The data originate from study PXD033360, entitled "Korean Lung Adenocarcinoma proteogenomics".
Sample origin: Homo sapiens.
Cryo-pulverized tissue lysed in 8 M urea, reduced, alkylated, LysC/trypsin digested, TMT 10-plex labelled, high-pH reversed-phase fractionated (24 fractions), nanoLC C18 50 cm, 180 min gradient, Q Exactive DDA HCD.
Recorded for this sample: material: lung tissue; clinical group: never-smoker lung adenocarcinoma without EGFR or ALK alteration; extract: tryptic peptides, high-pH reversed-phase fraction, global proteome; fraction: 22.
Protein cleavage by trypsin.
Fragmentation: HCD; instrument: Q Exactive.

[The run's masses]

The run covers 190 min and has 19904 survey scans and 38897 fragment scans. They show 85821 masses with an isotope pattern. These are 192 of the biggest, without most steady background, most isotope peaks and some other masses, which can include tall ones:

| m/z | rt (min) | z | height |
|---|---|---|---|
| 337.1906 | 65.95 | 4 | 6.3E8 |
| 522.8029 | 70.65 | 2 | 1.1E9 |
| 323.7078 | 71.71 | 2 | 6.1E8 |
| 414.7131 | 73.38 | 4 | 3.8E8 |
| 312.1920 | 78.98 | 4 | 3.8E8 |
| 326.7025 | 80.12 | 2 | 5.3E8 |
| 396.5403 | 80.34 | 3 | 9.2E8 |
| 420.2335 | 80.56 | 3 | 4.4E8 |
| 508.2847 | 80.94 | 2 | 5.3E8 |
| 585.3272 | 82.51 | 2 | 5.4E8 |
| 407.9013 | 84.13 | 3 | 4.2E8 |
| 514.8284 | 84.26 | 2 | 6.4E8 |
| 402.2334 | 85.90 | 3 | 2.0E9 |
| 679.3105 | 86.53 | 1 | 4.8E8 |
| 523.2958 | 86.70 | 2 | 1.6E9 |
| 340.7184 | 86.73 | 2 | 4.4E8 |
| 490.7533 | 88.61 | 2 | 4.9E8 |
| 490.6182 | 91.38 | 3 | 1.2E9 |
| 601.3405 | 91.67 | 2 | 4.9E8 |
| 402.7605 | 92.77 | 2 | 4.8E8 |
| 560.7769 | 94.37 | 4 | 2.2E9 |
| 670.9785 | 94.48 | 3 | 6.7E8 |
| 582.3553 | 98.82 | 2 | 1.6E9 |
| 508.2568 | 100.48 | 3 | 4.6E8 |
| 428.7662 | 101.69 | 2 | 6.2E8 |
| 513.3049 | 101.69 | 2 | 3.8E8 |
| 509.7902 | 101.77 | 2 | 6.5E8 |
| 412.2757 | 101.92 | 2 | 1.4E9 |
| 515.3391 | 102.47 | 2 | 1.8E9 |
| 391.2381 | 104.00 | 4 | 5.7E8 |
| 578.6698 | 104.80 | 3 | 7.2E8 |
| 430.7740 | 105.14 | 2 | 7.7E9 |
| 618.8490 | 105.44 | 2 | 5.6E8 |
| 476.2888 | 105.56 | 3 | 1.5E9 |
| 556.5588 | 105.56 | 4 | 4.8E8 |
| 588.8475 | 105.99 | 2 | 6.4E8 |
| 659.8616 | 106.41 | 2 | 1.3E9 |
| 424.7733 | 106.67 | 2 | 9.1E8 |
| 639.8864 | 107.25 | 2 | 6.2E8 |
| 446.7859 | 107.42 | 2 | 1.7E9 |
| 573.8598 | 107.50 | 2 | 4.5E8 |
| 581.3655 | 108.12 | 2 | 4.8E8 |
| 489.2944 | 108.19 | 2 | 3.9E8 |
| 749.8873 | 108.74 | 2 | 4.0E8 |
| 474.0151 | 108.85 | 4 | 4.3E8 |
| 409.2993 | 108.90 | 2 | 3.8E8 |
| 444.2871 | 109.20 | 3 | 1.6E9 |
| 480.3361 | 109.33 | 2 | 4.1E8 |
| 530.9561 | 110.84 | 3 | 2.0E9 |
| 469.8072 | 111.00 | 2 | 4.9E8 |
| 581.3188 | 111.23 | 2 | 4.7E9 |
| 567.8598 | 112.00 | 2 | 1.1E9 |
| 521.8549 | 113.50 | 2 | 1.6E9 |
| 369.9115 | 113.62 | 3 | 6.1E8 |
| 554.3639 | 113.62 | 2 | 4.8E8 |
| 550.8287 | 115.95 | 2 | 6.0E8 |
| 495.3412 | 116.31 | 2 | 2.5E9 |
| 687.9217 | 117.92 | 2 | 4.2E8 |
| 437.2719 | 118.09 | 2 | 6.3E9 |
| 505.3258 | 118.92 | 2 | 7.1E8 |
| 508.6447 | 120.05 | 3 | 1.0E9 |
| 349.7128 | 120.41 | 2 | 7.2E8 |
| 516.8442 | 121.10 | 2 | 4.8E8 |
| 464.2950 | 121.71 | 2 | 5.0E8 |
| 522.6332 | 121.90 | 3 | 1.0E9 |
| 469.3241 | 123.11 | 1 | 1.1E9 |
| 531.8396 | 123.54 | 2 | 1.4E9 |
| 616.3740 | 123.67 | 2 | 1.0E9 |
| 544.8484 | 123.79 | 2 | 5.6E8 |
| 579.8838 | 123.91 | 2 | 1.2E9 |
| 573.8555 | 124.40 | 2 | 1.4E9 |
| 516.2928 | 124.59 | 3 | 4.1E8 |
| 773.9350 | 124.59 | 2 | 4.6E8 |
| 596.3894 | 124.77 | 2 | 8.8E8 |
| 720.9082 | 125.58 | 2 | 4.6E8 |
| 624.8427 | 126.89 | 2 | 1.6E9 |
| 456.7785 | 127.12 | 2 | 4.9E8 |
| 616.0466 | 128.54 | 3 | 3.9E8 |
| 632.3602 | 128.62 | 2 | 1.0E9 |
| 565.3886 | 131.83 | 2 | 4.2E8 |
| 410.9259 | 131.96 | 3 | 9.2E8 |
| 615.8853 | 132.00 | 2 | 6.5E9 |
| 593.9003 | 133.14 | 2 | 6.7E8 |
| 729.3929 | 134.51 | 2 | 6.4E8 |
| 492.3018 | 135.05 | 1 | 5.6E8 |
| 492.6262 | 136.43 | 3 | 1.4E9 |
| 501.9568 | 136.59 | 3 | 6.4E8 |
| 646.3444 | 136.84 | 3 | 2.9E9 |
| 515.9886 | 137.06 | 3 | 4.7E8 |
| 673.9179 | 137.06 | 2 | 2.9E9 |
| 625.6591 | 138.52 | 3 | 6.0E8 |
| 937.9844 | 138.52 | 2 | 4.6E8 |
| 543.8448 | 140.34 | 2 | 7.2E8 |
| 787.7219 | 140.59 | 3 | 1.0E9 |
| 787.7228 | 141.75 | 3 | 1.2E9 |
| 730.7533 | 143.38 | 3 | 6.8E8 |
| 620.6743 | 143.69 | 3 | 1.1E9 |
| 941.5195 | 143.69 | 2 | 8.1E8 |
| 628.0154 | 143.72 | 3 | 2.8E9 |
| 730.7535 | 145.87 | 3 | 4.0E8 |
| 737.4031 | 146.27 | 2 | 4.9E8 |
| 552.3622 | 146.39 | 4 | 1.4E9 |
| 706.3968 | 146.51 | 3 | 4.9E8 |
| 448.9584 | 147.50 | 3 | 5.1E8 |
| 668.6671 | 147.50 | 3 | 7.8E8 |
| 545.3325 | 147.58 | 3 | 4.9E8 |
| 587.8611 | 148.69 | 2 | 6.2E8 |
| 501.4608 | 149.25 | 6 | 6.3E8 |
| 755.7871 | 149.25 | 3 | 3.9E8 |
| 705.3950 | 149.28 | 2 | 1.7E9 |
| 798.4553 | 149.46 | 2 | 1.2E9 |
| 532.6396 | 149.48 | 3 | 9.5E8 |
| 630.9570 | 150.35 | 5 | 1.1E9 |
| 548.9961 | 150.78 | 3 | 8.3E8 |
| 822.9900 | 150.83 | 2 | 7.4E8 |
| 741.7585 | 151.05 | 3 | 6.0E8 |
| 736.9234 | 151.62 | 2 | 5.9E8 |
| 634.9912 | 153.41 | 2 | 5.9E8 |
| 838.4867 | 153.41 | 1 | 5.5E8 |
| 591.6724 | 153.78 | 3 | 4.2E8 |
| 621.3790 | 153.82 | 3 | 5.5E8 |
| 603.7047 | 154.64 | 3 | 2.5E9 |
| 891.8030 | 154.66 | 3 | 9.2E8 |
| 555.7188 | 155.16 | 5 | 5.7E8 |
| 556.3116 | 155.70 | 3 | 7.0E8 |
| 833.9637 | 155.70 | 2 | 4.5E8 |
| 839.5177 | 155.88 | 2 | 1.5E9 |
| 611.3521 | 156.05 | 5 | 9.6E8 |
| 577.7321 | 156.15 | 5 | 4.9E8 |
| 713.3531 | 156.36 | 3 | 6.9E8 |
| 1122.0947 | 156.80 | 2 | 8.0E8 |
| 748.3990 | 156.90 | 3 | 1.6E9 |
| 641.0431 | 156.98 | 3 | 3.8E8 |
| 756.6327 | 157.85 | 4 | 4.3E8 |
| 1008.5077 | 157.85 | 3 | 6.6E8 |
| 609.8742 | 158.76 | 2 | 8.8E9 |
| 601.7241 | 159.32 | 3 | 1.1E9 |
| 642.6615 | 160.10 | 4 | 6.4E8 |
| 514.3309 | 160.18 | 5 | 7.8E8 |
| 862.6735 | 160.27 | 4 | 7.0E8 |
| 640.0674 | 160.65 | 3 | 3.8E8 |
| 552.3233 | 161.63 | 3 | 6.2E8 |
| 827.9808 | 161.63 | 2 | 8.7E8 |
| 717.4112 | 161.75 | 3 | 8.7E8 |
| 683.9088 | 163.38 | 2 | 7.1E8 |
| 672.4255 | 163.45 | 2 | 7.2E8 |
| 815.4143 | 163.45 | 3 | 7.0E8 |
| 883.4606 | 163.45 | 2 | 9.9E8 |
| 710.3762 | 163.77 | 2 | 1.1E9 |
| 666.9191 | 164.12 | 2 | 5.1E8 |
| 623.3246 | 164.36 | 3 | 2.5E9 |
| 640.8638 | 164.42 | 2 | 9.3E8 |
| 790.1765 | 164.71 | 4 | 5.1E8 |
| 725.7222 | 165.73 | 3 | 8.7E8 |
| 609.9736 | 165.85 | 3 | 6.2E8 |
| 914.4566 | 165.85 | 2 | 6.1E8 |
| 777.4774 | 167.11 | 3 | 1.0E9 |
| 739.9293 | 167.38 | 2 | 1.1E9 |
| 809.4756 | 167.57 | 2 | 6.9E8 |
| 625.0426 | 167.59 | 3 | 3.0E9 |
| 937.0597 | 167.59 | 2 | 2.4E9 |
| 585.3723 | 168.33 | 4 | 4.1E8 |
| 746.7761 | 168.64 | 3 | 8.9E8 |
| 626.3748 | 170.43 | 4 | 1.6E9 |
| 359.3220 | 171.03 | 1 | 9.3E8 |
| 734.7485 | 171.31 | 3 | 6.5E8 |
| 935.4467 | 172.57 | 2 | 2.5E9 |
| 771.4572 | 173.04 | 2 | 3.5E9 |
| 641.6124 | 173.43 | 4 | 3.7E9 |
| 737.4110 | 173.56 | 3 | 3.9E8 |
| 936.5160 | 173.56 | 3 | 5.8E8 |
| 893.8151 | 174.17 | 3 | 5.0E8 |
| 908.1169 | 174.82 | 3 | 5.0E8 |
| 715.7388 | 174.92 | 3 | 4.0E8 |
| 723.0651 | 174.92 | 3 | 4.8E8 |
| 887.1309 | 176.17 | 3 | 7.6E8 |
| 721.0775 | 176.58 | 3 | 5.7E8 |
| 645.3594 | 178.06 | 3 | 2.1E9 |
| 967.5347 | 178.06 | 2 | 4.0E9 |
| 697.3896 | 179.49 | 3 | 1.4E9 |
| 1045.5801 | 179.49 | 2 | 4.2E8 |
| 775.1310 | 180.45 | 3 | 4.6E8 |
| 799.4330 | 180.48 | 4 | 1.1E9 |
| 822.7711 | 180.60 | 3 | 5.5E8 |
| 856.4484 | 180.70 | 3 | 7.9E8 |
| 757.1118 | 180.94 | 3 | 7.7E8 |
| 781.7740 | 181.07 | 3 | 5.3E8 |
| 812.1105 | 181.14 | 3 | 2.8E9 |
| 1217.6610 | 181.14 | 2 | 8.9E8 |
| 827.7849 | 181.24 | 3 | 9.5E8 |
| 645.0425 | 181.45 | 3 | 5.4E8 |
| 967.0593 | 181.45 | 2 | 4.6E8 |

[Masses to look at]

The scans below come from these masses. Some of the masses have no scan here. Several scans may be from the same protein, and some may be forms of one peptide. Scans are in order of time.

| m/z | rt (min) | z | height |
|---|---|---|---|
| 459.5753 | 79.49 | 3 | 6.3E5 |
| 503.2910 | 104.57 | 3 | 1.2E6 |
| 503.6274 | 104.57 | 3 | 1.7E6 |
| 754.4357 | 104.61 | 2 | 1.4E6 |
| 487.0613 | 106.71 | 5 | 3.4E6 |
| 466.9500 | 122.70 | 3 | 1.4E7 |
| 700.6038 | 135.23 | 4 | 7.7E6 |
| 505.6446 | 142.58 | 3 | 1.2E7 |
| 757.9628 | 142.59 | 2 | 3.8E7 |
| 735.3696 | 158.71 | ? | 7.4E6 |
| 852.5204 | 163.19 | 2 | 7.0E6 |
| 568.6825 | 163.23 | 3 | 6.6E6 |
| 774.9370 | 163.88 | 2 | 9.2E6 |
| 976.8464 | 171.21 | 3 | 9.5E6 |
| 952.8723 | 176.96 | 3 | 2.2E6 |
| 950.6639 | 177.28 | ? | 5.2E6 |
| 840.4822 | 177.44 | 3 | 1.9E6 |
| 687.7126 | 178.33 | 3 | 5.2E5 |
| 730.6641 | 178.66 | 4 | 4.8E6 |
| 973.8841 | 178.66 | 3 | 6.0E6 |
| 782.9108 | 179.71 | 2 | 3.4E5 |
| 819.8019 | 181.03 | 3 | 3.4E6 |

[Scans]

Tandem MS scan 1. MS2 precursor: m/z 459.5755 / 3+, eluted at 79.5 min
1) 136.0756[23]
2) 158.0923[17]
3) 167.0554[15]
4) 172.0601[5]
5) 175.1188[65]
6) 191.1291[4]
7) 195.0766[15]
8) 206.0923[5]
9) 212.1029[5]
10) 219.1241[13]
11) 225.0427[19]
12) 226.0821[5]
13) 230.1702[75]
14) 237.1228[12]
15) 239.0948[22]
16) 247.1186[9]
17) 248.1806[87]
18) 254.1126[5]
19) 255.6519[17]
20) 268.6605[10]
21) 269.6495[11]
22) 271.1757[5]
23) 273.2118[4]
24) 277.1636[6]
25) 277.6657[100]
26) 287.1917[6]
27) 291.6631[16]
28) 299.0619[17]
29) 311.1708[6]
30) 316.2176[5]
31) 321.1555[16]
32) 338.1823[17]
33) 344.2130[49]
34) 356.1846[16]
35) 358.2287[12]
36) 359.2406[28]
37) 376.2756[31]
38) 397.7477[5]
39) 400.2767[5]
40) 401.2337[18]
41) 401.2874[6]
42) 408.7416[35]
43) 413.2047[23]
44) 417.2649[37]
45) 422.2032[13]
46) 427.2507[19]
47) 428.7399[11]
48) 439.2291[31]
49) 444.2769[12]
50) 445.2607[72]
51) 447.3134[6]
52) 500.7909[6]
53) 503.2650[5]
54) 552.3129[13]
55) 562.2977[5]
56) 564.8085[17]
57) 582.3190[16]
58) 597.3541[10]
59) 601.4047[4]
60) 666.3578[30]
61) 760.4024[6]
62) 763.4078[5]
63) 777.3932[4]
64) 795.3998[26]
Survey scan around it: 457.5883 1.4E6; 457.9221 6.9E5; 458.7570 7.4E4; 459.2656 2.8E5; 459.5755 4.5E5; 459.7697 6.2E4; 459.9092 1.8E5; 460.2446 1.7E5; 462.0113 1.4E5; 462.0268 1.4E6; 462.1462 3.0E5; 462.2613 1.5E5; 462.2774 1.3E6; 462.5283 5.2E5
Likeliest peptide: (+229.16)-NTHENLTYR
How sure: very strong
Peak identities: immonium Y (136.0756) | y1-NH3 (158.0923) | y1 (175.1188) | intact tag (230.1702) | b3^2 (291.6631) | a1 (316.2176) | y2-NH3 (321.1555) | y2 (338.1823) | b1 (344.2130) | b4^2 (356.1846) | b5^2 (413.2047) | a2 (417.2649) | y3-NH3 (422.2032) | b2-H2O (427.2507) | y3 (439.2291) | b2 (445.2607) | y4 (552.3129) | b3 (582.3190) | y5 (666.3578) | y6-H2O (777.3932) | y6 (795.3998)

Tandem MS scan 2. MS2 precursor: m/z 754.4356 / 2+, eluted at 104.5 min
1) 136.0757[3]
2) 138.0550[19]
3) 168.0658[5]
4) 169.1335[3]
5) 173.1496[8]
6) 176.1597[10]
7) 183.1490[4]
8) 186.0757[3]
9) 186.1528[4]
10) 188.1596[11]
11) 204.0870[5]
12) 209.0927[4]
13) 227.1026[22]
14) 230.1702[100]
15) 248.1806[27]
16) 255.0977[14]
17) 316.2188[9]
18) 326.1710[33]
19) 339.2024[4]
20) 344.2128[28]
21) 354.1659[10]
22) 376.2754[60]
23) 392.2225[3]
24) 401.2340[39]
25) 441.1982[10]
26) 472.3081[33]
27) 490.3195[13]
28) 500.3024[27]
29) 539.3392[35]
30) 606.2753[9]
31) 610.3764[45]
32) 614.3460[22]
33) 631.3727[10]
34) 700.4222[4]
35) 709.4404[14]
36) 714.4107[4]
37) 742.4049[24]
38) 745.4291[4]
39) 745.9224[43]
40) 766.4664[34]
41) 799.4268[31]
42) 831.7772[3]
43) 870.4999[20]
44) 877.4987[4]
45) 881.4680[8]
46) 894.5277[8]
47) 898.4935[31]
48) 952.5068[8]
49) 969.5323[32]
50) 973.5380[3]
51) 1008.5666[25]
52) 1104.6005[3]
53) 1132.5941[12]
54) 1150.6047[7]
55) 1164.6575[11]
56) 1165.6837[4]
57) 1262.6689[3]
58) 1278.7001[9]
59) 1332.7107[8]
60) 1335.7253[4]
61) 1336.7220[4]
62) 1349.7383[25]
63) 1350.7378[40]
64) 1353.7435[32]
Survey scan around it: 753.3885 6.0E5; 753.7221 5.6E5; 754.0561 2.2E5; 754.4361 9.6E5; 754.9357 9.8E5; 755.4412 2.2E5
Likeliest peptide: (+229.16)-NGVNQGVAYK(+229.16)
How sure: very strong
Peak identities: immonium Y (136.0757) | intact tag (230.1702) | a1 (316.2188) | b1 (344.2128) | y1 (376.2754) | b2 (401.2340) | a3 (472.3081) | b3 (500.3024) | y2 (539.3392) | y3 (610.3764) | b4 (614.3460) | y4 (709.4404) | a5 (714.4107) | b5 (742.4049) | parent-H2O^2 (745.4291) | parent-NH3^2 (745.9224) | y5 (766.4664) | b6 (799.4268) | a7 (870.4999) | y6-NH3 (877.4987) | b7-NH3 (881.4680) | y6 (894.5277) | b7 (898.4935) | b8-NH3 (952.5068) | b8 (969.5323) | y7 (1008.5666) | a9 (1104.6005) | b9 (1132.5941) | y9 (1164.6575)

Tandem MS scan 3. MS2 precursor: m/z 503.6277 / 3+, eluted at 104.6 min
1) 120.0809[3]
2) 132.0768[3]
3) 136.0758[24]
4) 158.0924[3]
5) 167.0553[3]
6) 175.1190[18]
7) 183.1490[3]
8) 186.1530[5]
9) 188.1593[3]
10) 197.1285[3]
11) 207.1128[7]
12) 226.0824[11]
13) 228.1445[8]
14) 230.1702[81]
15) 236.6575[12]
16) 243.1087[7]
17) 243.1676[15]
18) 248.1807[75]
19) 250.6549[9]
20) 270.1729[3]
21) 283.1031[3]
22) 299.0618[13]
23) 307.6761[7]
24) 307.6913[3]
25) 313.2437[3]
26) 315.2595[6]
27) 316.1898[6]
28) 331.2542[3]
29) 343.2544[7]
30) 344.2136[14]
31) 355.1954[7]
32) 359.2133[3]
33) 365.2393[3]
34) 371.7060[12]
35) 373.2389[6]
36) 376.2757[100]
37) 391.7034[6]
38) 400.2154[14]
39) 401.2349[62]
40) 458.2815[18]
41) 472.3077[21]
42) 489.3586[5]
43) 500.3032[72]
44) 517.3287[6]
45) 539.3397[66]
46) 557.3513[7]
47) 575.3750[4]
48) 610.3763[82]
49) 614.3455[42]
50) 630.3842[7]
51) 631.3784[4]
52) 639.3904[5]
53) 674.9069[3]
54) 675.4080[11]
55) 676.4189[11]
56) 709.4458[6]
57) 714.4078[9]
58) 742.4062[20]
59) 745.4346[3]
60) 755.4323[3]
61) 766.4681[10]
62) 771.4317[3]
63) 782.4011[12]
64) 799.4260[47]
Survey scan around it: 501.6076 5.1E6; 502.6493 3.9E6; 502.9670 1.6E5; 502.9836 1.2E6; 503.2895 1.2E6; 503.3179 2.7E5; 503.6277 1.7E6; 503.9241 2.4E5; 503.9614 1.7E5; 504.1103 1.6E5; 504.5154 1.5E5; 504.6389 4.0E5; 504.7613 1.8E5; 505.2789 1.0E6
Likeliest peptide: (+229.16)-NGVNQGVAYK(+229.16) isolated at M+1
How sure: very strong
Peak identities: immonium Y (136.0758) | intact tag (230.1702) | NQ internal (243.1087) | y2^2 (270.1729) | b1 (344.2136) | a2 (373.2389) | y1 (376.2757) | b2 (401.2349) | a3 (472.3077) | b3 (500.3032) | y2 (539.3397) | y3 (610.3763) | b4 (614.3455) | y4 (709.4458) | a5 (714.4078) | b5 (742.4062) | y5 (766.4681) | a6 (771.4317) | b6-NH3 (782.4011) | b6 (799.4260)

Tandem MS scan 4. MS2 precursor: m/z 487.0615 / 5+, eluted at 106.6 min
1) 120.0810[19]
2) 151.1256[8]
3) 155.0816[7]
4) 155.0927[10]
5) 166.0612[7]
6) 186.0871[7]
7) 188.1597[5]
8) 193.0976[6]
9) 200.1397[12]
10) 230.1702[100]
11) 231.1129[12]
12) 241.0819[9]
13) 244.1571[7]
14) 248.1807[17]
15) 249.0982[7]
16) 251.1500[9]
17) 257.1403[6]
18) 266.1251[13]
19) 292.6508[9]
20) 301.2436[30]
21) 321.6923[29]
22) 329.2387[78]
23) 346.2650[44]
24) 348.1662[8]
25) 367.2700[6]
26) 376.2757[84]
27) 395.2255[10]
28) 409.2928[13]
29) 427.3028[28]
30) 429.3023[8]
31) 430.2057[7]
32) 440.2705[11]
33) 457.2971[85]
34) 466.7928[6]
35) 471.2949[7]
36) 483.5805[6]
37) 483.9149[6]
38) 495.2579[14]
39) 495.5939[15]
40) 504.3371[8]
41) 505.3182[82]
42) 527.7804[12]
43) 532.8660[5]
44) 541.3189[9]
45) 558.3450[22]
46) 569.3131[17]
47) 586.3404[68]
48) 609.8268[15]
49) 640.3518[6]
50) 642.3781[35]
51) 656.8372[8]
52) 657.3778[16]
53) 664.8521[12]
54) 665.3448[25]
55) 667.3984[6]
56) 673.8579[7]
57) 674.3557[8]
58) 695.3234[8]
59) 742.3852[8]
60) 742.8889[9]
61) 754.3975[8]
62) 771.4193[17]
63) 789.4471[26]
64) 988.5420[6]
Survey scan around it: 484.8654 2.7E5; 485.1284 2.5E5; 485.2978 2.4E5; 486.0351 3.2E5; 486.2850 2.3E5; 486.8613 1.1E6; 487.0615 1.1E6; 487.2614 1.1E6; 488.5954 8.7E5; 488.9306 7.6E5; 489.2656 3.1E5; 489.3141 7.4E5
Likeliest peptide: (+229.16)-VQEANIHQFM(+15.99)AQFHEK(+229.16)
How sure: strong
Peak identities: immonium F (120.0810) | AN internal (186.0871) | intact tag (230.1702) | y2-H2O^2 (244.1571) | IH internal (251.1500) | HQ internal (266.1251) | a1 (301.2436) | y3^2 (321.6923) | b1 (329.2387) | y1 (376.2757) | y4^2 (395.2255) | a2 (429.3023) | b2-NH3 (440.2705) | b2 (457.2971) | y2 (505.3182) | a3 (558.3450) | b3-NH3 (569.3131) | b3 (586.3404) | b4-NH3 (640.3518) | y3 (642.3781) | b4 (657.3778) | b5-NH3 (754.3975) | b5 (771.4193) | y4 (789.4471) | y6 (988.5420)

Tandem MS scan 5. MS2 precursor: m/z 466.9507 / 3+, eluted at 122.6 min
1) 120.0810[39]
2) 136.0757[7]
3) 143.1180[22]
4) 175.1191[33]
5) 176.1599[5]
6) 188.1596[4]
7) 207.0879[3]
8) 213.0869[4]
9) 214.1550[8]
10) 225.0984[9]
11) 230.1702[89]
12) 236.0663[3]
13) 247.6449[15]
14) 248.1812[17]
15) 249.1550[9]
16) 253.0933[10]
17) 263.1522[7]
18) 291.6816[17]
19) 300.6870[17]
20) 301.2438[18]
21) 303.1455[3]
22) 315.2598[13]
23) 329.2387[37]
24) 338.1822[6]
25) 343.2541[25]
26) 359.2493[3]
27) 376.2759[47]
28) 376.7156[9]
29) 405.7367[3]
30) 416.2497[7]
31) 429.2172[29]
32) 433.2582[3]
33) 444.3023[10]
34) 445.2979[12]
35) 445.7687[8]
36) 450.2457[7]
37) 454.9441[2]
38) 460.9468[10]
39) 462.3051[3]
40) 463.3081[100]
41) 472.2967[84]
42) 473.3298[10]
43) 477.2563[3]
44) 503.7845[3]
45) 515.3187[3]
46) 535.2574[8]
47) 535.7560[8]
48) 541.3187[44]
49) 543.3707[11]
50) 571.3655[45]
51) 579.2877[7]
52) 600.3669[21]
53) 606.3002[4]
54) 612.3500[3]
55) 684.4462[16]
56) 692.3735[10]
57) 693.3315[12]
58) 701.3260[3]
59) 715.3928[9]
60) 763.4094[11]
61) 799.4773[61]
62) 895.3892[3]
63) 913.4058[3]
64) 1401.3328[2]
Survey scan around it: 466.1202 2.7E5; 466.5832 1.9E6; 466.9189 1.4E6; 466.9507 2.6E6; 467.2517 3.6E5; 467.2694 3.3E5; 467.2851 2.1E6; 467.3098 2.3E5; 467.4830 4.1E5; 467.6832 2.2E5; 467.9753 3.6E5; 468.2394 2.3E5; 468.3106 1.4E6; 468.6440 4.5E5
Likeliest peptide: (+229.16)-LEVLDHSK(+229.16)
How sure: very strong
Peak identities: HS-H2O internal (207.0879) | HS internal (225.0984) | intact tag (230.1702) | DH internal (253.0933) | y3-H2O^2 (291.6816) | y3^2 (300.6870) | a1 (315.2598) | b1 (343.2541) | y1-NH3 (359.2493) | y1 (376.2759) | y5-H2O^2 (405.7367) | a2 (444.3023) | y2-H2O (445.2979) | parent-H2O^3 (460.9468) | y2 (463.3081) | b2 (472.2967) | a3 (543.3707) | b3 (571.3655) | y3 (600.3669) | b4 (684.4462) | y4 (715.3928) | b5 (799.4773)

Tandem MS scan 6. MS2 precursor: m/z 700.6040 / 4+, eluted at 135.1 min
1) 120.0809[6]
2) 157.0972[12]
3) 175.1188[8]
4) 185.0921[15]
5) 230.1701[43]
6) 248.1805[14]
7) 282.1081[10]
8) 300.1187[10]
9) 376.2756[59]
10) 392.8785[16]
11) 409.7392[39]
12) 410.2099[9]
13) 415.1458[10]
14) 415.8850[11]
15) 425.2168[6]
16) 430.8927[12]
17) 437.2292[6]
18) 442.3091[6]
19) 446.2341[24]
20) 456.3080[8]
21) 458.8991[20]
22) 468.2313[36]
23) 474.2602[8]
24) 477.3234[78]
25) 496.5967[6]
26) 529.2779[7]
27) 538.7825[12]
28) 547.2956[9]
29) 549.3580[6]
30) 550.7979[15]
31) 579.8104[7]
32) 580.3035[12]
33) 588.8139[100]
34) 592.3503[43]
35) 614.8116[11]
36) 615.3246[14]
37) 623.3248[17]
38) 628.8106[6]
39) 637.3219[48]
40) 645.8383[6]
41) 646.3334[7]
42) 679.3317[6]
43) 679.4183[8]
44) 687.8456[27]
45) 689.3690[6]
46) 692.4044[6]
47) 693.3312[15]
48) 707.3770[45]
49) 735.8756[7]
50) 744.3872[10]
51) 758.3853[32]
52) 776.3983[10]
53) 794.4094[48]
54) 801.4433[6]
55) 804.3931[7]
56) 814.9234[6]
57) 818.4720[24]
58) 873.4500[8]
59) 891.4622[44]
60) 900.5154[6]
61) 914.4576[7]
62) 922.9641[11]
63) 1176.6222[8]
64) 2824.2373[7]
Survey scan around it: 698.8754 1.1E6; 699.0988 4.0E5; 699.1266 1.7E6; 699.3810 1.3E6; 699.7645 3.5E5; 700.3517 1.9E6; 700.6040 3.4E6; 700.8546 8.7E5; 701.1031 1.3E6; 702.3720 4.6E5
Likeliest peptide: (+229.16)-RGLFDEEM(+15.99)NEILTDPSDDTK(+229.16)
How sure: strong
Peak identities: immonium F (120.0809) | PS-CO internal (157.0972) | PS internal (185.0921) | intact tag (230.1701) | DPS-H2O internal (282.1081) | DPS internal (300.1187) | y1 (376.2756) | b5^2 (409.7392) | DPSD internal (415.1458) | y6-H2O^2 (437.2292) | y6^2 (446.2341) | b6^2 (474.2602) | y2 (477.3234) | b7^2 (538.7825) | y3 (592.3503) | y4-H2O (689.3690) | y4 (707.3770) | y5-H2O (776.3983) | y5 (794.4094) | b5-NH3 (801.4433) | b5 (818.4720) | y6-H2O (873.4500) | y6 (891.4622)

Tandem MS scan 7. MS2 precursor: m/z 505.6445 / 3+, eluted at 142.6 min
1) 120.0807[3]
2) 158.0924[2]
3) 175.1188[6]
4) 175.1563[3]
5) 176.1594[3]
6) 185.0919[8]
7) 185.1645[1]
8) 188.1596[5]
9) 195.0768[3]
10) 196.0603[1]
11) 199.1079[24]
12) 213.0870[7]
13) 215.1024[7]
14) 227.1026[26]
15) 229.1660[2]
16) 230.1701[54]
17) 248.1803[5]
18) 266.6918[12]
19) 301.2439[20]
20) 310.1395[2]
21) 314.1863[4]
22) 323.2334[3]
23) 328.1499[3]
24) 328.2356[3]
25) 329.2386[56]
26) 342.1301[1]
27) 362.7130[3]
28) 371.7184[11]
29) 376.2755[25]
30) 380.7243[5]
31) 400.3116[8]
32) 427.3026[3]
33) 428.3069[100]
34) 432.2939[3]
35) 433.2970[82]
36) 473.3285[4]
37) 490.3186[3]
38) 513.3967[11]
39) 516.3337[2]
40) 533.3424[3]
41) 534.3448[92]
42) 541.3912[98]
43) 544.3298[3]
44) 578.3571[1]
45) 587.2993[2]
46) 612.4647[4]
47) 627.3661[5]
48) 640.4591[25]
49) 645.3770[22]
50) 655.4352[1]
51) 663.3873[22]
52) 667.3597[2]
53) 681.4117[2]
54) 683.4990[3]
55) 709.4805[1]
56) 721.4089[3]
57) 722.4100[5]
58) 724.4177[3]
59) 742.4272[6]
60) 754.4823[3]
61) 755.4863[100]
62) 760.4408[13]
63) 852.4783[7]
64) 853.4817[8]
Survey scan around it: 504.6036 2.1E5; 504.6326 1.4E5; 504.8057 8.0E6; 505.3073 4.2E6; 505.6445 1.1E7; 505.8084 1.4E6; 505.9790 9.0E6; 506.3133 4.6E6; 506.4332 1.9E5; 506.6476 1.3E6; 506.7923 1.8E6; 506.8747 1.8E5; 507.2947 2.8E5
Likeliest peptide: (+229.16)-VVIVDPETGK(+229.16)
How sure: very strong
Peak identities: DP-CO internal (185.0919) | PE-CO internal (199.1079) | DP internal (213.0870) | VD internal (215.1024) | PE internal (227.1026) | intact tag (230.1701) | a1 (301.2439) | PET-H2O internal (310.1395) | PET internal (328.1499) | b1 (329.2386) | DPE internal (342.1301) | y5-H2O^2 (371.7184) | y1 (376.2755) | y5^2 (380.7243) | a2 (400.3116) | b2 (428.3069) | y2 (433.2970) | a3 (513.3967) | y3-H2O (516.3337) | y3 (534.3448) | b3 (541.3912) | a4 (612.4647) | b4 (640.4591) | y4-H2O (645.3770) | y4 (663.3873) | y5-H2O (742.4272) | b5 (755.4863) | y5 (760.4408)

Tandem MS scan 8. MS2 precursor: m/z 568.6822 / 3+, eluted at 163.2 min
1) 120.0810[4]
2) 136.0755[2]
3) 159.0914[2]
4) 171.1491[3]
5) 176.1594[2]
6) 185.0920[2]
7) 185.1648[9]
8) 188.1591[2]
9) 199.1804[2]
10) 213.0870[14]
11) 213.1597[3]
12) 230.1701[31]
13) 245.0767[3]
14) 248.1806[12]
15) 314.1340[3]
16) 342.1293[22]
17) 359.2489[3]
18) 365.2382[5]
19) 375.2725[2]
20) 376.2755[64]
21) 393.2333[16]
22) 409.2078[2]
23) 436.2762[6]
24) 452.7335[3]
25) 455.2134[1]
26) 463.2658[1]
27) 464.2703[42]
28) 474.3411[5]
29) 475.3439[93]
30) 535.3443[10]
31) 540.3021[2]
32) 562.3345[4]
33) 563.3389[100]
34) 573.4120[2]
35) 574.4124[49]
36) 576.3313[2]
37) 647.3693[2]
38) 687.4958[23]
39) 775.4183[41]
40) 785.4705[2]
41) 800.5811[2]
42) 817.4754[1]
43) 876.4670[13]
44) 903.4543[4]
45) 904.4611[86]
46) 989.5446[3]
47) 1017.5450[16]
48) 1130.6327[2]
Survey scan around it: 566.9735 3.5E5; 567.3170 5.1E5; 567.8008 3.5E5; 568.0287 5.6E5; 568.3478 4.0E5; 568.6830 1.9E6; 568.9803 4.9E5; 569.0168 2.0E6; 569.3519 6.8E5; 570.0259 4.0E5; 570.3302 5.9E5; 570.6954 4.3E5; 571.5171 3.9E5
Likeliest peptide: (+229.16)-YAVPDEILVVK(+229.16)
How sure: very strong
Peak identities: immonium Y (136.0755) | PD-CO internal (185.0920) | LV-CO internal (185.1648) | PD internal (213.0870) | LV internal (213.1597) | intact tag (230.1701) | DE internal (245.0767) | PDE internal (342.1293) | y1-NH3 (359.2489) | a1 (365.2382) | y1 (376.2755) | b1 (393.2333) | a2 (436.2762) | PDEI internal (455.2134) | b2 (464.2703) | y2 (475.3439) | a3 (535.3443) | b3 (563.3389) | y3 (574.4124) | y4 (687.4958) | b5 (775.4183) | y5 (800.5811) | a6 (876.4670) | b6 (904.4611) | a7 (989.5446) | b7 (1017.5450) | b8 (1130.6327)

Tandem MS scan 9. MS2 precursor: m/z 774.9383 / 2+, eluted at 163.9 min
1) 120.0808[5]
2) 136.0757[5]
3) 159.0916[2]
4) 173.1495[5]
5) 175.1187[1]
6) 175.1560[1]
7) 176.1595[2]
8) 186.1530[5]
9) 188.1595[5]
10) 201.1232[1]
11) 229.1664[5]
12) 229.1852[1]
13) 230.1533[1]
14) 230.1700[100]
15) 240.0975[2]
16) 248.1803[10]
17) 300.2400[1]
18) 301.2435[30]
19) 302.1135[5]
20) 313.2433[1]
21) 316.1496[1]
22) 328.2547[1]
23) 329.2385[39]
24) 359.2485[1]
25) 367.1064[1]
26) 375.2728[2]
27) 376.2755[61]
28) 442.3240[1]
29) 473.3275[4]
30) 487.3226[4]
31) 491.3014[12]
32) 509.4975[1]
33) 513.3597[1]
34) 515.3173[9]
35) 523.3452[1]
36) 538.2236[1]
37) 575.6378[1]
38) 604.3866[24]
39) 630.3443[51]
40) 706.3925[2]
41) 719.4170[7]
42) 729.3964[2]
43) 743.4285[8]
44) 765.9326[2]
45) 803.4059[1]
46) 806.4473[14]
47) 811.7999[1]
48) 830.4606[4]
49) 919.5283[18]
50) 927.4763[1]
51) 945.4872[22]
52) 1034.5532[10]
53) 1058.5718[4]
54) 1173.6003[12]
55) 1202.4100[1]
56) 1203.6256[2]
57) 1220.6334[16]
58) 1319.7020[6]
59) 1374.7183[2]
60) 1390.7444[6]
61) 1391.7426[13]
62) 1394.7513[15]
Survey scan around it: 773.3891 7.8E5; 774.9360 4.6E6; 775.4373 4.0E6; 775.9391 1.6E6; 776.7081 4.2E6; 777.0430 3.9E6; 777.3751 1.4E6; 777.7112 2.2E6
Likeliest peptide: (+229.16)-VWDLSDIDK(+229.16)
How sure: very strong
Peak identities: immonium W (159.0916) | LS internal (201.1232) | intact tag (230.1700) | a1 (301.2435) | WD internal (302.1135) | DLS internal (316.1496) | b1 (329.2385) | y1-NH3 (359.2485) | y1 (376.2755) | a2 (487.3226) | y2 (491.3014) | b2 (515.3173) | y3 (604.3866) | b3 (630.3443) | y4 (719.4170) | b4 (743.4285) | parent-H2O^2 (765.9326) | y5 (806.4473) | b5 (830.4606) | y6 (919.5283) | b6-H2O (927.4763) | b6 (945.4872) | y7 (1034.5532) | b7 (1058.5718) | b8 (1173.6003) | y8 (1220.6334)

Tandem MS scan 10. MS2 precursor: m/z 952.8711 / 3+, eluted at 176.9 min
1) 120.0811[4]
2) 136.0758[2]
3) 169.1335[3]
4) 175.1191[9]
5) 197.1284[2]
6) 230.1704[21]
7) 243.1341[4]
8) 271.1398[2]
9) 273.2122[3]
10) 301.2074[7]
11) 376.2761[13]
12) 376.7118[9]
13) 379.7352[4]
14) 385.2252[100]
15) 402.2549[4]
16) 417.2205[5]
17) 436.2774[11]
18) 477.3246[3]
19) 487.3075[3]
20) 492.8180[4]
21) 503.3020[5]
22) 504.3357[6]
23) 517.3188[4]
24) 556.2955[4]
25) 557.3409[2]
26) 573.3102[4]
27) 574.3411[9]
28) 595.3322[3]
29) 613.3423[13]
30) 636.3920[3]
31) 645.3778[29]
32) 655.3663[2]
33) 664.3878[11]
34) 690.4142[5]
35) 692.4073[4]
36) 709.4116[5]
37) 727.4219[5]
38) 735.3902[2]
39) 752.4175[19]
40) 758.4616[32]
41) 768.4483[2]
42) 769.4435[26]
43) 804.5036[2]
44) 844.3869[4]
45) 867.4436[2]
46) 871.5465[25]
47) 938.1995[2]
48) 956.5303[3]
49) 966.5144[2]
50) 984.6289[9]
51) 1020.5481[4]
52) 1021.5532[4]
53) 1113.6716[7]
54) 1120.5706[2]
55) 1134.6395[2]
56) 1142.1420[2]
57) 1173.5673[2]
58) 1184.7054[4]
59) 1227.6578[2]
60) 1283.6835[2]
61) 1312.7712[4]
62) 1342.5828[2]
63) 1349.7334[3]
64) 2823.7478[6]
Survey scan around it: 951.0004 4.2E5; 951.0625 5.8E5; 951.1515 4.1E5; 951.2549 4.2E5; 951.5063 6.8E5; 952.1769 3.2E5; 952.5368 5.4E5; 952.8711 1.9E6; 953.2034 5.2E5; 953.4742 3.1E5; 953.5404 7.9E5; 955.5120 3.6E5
Likeliest peptide: (+229.16)-ATTAALLLEAQAATGFLVDPVRNQR isolated at M+1
How sure: very strong
Peak identities: immonium F (120.0811) | PV-CO internal (169.1335) | y1 (175.1191) | PV internal (197.1284) | intact tag (230.1704) | LE internal (243.1341) | AQA internal (271.1398) | a1 (273.2122) | b1 (301.2074) | y6-NH3^2 (376.7118) | y6^2 (385.2252) | b2 (402.2549) | y3 (417.2205) | b3 (503.3020) | y4-NH3 (556.2955) | b4 (574.3411) | PVRNQ internal (595.3322) | y10-H2O^2 (613.3423) | b5 (645.3778) | y5-NH3 (655.3663) | y6-NH3 (752.4175) | b6 (758.4616) | y6 (769.4435) | y7-NH3 (867.4436) | b7 (871.5465) | y8-NH3 (966.5144) | b8 (984.6289) | b9 (1113.6716) | b10 (1184.7054) | y11-NH3 (1283.6835) | b11 (1312.7712)

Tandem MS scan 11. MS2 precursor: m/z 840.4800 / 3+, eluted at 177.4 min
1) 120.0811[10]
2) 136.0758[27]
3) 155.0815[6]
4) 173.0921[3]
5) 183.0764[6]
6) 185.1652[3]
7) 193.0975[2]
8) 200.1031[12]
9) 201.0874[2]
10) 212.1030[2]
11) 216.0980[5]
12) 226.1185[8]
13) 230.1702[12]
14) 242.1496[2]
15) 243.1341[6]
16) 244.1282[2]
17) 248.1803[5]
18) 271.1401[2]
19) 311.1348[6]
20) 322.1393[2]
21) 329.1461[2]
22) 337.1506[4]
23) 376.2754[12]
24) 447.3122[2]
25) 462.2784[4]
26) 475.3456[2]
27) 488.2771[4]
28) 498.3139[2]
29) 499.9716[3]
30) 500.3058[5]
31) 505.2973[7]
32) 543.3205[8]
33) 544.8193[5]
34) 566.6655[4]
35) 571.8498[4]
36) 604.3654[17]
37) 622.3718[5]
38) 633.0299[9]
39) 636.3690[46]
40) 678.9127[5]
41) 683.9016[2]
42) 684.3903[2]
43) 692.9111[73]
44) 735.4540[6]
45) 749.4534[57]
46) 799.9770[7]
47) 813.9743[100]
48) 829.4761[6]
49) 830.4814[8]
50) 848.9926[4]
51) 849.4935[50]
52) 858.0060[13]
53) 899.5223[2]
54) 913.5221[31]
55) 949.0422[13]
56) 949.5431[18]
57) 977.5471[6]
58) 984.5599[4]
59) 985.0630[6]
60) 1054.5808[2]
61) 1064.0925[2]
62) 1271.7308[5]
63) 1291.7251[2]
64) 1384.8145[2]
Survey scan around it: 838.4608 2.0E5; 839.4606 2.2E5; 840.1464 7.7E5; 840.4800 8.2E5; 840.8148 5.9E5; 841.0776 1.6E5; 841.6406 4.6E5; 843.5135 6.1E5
Likeliest peptide: (+229.16)-GIIRPGTAFELLEAQAATGYVI
How sure: strong
Peak identities: immonium F (120.0811) | immonium Y (136.0758) | PG internal (155.0815) | TA internal (173.0921) | EA-H2O internal (183.0764) | AQ internal (200.1031) | EA internal (201.0874) | AAT-H2O internal (226.1185) | intact tag (230.1702) | EL internal (243.1341) | AAT internal (244.1282) | AQA internal (271.1401) | EAQ-H2O internal (311.1348) | TGY internal (322.1393) | EAQ internal (329.1461) | b8^2 (498.3139) | b9^2 (571.8498) | b10^2 (636.3690) | b11-H2O^2 (683.9016) | b11^2 (692.9111) | b12^2 (749.4534) | b13^2 (813.9743) | b14^2 (849.4935) | b15^2 (913.5221) | b16^2 (949.0422) | b16^2 M+1 (949.5431) | b17^2 (984.5599) | b17^2 M+1 (985.0630) | b19-H2O^2 (1054.5808) | b10 (1271.7308) | b11 (1384.8145)

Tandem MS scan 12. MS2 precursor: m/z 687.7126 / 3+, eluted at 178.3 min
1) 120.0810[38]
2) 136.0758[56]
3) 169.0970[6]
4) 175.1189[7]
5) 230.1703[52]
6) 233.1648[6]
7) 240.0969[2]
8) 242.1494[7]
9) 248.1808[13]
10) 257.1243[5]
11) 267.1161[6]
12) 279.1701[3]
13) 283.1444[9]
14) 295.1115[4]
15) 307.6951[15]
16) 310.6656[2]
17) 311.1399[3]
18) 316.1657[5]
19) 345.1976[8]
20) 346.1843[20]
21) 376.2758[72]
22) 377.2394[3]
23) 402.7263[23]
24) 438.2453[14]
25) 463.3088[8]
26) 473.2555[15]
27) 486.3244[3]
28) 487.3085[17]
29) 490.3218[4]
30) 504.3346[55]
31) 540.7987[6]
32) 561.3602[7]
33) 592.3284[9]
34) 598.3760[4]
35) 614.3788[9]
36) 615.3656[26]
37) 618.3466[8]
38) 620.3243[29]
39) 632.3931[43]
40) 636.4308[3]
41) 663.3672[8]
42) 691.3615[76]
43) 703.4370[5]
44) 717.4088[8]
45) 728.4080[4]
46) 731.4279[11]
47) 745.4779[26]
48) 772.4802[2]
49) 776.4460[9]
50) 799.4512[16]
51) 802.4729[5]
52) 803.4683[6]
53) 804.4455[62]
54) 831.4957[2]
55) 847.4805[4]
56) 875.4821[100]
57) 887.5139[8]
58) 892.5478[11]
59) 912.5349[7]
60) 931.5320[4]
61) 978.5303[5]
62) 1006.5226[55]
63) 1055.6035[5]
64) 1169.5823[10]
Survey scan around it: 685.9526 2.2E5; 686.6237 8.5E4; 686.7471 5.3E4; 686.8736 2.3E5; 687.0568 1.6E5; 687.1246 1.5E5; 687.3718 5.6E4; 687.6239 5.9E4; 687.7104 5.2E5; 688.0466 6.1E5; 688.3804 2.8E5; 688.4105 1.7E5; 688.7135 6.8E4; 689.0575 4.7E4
Likeliest peptide: (+229.16)-DQFALAMYFIQQK(+229.16)
How sure: very strong
Peak identities: immonium F (120.0810) | immonium Y (136.0758) | intact tag (230.1703) | IQ internal (242.1494) | QQ internal (257.1243) | MY-CO internal (267.1161) | YF-CO internal (283.1444) | MY internal (295.1115) | YF internal (311.1399) | b1 (345.1976) | y1 (376.2758) | b2 (473.2555) | y2-H2O (486.3244) | y2-NH3 (487.3085) | y2 (504.3346) | a3 (592.3284) | y3-H2O (614.3788) | y3-NH3 (615.3656) | b3 (620.3243) | y3 (632.3931) | a4 (663.3672) | b4 (691.3615) | y4 (745.4779) | a5 (776.4460) | b5 (804.4455) | b6 (875.4821) | y5 (892.5478) | a7 (978.5303) | b7 (1006.5226) | y6 (1055.6035) | b8 (1169.5823)

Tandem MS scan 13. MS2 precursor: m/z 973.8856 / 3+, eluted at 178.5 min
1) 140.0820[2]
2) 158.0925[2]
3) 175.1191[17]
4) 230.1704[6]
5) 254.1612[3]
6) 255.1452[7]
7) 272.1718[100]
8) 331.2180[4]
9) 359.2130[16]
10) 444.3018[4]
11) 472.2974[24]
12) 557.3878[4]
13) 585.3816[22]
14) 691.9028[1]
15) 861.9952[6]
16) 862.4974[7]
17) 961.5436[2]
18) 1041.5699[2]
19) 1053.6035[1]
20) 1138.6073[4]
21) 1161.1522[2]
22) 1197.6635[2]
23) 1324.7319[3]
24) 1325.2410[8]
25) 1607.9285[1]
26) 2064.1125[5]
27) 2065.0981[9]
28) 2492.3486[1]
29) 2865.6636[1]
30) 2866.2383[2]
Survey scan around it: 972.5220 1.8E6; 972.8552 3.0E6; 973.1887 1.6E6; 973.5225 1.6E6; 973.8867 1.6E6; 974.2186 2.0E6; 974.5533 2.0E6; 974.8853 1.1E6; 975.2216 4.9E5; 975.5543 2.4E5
Likeliest peptide: (+229.16)-ELIPTEEALRLLDAQLATGGIVDPR
How sure: strong
Peak identities: y1-NH3 (158.0925) | y1 (175.1191) | intact tag (230.1704) | y2-H2O (254.1612) | y2-NH3 (255.1452) | y2 (272.1718) | a1 (331.2180) | b1 (359.2130) | a2 (444.3018) | b2 (472.2974) | a3 (557.3878) | b3 (585.3816) | b13^2 (861.9952) | b13^2 M+1 (862.4974) | b15^2 (961.5436) | b7 (1041.5699) | b17^2 (1053.6035) | b20^2 (1161.1522) | y12 (1197.6635) | b23^2 (1324.7319) | b23^2 M+1 (1325.2410)

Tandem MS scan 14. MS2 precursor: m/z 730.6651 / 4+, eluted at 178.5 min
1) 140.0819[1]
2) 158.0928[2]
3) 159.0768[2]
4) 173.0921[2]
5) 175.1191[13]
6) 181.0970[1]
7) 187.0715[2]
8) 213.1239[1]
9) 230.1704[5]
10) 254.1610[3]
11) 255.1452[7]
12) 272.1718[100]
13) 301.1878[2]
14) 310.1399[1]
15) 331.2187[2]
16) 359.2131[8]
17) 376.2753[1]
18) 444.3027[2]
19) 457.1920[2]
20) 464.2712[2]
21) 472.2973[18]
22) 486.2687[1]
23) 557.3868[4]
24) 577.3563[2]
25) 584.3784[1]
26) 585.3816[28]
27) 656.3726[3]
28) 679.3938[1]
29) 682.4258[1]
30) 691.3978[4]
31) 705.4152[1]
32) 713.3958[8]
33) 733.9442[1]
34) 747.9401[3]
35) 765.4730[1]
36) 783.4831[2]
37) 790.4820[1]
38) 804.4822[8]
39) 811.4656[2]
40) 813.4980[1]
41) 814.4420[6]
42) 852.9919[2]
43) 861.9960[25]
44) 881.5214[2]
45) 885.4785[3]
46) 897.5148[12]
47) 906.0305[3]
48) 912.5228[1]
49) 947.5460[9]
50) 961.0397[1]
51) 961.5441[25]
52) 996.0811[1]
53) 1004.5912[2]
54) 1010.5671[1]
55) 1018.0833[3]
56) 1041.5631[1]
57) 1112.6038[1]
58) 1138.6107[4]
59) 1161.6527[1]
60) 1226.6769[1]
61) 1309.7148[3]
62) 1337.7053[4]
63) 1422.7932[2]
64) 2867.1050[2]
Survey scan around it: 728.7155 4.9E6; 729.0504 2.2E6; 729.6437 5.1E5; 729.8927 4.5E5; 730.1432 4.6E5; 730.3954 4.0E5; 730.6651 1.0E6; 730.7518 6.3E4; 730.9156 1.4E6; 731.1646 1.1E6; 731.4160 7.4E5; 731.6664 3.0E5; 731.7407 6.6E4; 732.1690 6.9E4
The same neutral mass as scan 13, at another charge and at about the same time. Recurring here: scan 13's b1, b2, b3, b7, b13^2, b15^2, y1 and y2.
Likeliest peptide: (+229.16)-ELIPTEEALRLLDAQLATGGIVDPR
How sure: very strong
Peak identities: y1-NH3 (158.0928) | TG internal (159.0768) | AT internal (173.0921) | y1 (175.1191) | DA internal (187.0715) | intact tag (230.1704) | y2-H2O (254.1610) | y2-NH3 (255.1452) | y2 (272.1718) | a1 (331.2187) | b1 (359.2131) | a2 (444.3027) | PTEE internal (457.1920) | b2 (472.2973) | y4 (486.2687) | a3 (557.3868) | b3 (585.3816) | y6 (656.3726) | b10^2 (691.3978) | y7 (713.3958) | b11^2 (747.9401) | b5-H2O (765.4730) | b5 (783.4831) | b12^2 (804.4822) | y8 (814.4420) | b13-H2O^2 (852.9919) | b13^2 (861.9960) | y9 (885.4785) | b14^2 (897.5148) | b6 (912.5228) | b15^2 (961.5441) | b16^2 (1018.0833) | b7 (1041.5631) | b8 (1112.6038)

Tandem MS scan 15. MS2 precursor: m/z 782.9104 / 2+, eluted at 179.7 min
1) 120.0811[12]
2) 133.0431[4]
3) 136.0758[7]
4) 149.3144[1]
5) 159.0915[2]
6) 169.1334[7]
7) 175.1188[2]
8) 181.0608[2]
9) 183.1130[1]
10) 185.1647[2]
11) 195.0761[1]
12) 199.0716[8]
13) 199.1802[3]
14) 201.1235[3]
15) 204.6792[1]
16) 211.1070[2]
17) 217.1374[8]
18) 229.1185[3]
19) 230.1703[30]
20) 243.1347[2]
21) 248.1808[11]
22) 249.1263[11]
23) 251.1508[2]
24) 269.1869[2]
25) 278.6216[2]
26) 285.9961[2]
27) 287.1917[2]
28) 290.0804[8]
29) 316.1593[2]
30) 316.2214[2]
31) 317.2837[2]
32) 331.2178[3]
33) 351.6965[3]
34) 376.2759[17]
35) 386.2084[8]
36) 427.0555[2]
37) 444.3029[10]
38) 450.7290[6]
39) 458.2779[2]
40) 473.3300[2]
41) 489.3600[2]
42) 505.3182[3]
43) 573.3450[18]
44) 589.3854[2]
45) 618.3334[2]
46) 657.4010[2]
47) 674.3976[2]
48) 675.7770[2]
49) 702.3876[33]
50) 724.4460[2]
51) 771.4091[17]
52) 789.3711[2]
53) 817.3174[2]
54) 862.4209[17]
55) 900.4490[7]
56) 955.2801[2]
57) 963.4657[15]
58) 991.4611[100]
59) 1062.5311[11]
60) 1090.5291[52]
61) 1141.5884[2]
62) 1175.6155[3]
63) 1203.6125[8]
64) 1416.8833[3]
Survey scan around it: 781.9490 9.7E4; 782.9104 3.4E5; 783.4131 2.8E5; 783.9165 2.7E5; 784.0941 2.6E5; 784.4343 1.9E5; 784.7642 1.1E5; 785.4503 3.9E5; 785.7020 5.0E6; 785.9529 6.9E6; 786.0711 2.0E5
Likeliest peptide: (+229.16)-TIEEC(+57.02)EVILMV
How sure: very strong
Peak identities: immonium C(cam) (133.0431) | EV-CO internal (201.1235) | EV-H2O internal (211.1070) | EV internal (229.1185) | intact tag (230.1703) | IE internal (243.1347) | y2 (249.1263) | EC(+57.02) internal (290.0804) | b1 (331.2178) | b2 (444.3029) | b3 (573.3450) | a4 (674.3976) | b4 (702.3876) | b5 (862.4209) | a6 (963.4657) | b6 (991.4611) | a7 (1062.5311) | b7 (1090.5291) | a8 (1175.6155) | b8 (1203.6125)

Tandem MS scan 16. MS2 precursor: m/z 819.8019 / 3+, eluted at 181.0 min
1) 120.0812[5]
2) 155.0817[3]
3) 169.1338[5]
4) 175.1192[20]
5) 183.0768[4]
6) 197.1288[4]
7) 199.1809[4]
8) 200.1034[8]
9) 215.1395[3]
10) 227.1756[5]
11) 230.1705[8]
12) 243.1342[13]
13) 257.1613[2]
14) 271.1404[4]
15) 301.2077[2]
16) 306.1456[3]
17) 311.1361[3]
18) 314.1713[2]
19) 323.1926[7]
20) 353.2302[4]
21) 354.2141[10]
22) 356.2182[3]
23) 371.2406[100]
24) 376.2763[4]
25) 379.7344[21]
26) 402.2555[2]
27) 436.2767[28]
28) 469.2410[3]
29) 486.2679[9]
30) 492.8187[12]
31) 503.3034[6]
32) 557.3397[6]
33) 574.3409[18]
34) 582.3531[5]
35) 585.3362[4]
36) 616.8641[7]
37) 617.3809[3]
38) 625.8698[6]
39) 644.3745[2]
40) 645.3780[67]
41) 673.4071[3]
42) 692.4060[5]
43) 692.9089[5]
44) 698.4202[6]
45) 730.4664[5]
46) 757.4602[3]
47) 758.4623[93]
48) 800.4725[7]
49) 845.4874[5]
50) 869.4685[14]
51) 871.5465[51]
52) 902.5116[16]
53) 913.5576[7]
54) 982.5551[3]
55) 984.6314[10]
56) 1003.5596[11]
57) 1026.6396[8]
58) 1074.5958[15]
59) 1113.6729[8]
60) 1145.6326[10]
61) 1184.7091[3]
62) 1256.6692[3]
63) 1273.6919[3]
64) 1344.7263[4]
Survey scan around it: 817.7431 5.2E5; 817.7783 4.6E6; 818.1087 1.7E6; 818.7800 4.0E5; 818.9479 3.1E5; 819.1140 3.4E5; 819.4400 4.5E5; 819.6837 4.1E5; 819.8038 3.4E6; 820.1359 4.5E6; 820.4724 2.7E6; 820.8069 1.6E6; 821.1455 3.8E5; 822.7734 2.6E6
Likeliest peptide: (+229.16)-ATTAALLLEAQAATGFLVDPVR
How sure: very strong
Peak identities: immonium F (120.0812) | PV-CO internal (169.1338) | y1 (175.1192) | PV internal (197.1288) | LL-CO internal (199.1809) | AQ internal (200.1034) | LE-CO internal (215.1395) | LL internal (227.1756) | intact tag (230.1705) | LE internal (243.1342) | y2-NH3 (257.1613) | AQA internal (271.1404) | b1 (301.2077) | TGF internal (306.1456) | LEA internal (314.1713) | y3-H2O (353.2302) | y3-NH3 (354.2141) | LLE internal (356.2182) | y3 (371.2406) | b2 (402.2555) | y4-NH3 (469.2410) | y4 (486.2679) | b3 (503.3034) | b4 (574.3409) | y5 (585.3362) | a5 (617.3809) | b5 (645.3780) | y6 (698.4202) | a6 (730.4664) | b6 (758.4623) | y7 (845.4874) | b7 (871.5465) | y8 (902.5116) | b8 (984.6314) | y9 (1003.5596) | y10 (1074.5958) | b9 (1113.6729) | y11 (1145.6326) | b10 (1184.7091) | y12-NH3 (1256.6692) | y12 (1273.6919) | y13 (1344.7263)

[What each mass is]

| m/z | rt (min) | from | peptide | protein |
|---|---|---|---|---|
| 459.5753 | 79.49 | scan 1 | (+229.16)-NTHENLTYR | PLEC |
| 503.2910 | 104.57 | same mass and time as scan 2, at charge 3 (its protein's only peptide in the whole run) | (+229.16)-NGVNQGVAYK(+229.16) | ASH2L (rests on one peptide) |
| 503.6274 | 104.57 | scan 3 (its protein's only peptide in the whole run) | (+229.16)-NGVNQGVAYK(+229.16) isolated at M+1 | ASH2L (rests on one peptide) |
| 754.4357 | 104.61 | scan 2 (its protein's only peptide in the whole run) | (+229.16)-NGVNQGVAYK(+229.16) | ASH2L (rests on one peptide) |
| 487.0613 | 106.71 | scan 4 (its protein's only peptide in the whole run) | (+229.16)-VQEANIHQFM(+15.99)AQFHEK(+229.16) | UBE4A (rests on one peptide) |
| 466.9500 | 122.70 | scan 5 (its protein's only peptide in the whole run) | (+229.16)-LEVLDHSK(+229.16) | EPS8L3 (rests on one peptide) |
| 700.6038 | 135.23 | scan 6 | (+229.16)-RGLFDEEM(+15.99)NEILTDPSDDTK(+229.16) | PLEC |
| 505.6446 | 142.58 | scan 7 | (+229.16)-VVIVDPETGK(+229.16) | PLEC |
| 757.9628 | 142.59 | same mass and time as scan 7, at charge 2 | (+229.16)-VVIVDPETGK(+229.16) | PLEC |
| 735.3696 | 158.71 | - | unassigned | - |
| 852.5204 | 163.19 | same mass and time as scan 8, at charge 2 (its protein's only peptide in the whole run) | (+229.16)-YAVPDEILVVK(+229.16) | ACSS1 (rests on one peptide) |
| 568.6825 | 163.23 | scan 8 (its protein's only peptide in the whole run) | (+229.16)-YAVPDEILVVK(+229.16) | ACSS1 (rests on one peptide) |
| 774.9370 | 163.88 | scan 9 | (+229.16)-VWDLSDIDK(+229.16) | EPS15L1 |
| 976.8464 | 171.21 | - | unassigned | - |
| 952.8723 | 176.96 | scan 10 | (+229.16)-ATTAALLLEAQAATGFLVDPVRNQR isolated at M+1 | PLEC |
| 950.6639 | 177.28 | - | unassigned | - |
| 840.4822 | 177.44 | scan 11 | (+229.16)-GIIRPGTAFELLEAQAATGYVI | PLEC |
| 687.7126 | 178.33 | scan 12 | (+229.16)-DQFALAMYFIQQK(+229.16) | EPS15L1 |
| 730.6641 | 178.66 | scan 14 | (+229.16)-ELIPTEEALRLLDAQLATGGIVDPR | PLEC |
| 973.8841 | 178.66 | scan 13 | (+229.16)-ELIPTEEALRLLDAQLATGGIVDPR | PLEC |
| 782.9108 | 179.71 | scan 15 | (+229.16)-TIEEC(+57.02)EVILMV | HNRNPUL2 |
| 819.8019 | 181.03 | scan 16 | (+229.16)-ATTAALLLEAQAATGFLVDPVR | PLEC |

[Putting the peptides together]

- Scans 1, 6, 7, 10, 11, 13, 14 and 16: 7 peptides of Plectin (PLEC, Q15149). These scans cover residues 3519-3543, 3653-3661, 3926-3950, 4093-4114, 4206-4225 and 4278-4287 of its 4684 residues.
- Scans 9 and 12: 2 peptides of Epidermal growth factor receptor substrate 15-like 1 (EPS15L1, Q9UBC2). These scans cover residues 167-175 and 331-343 of its 864 residues.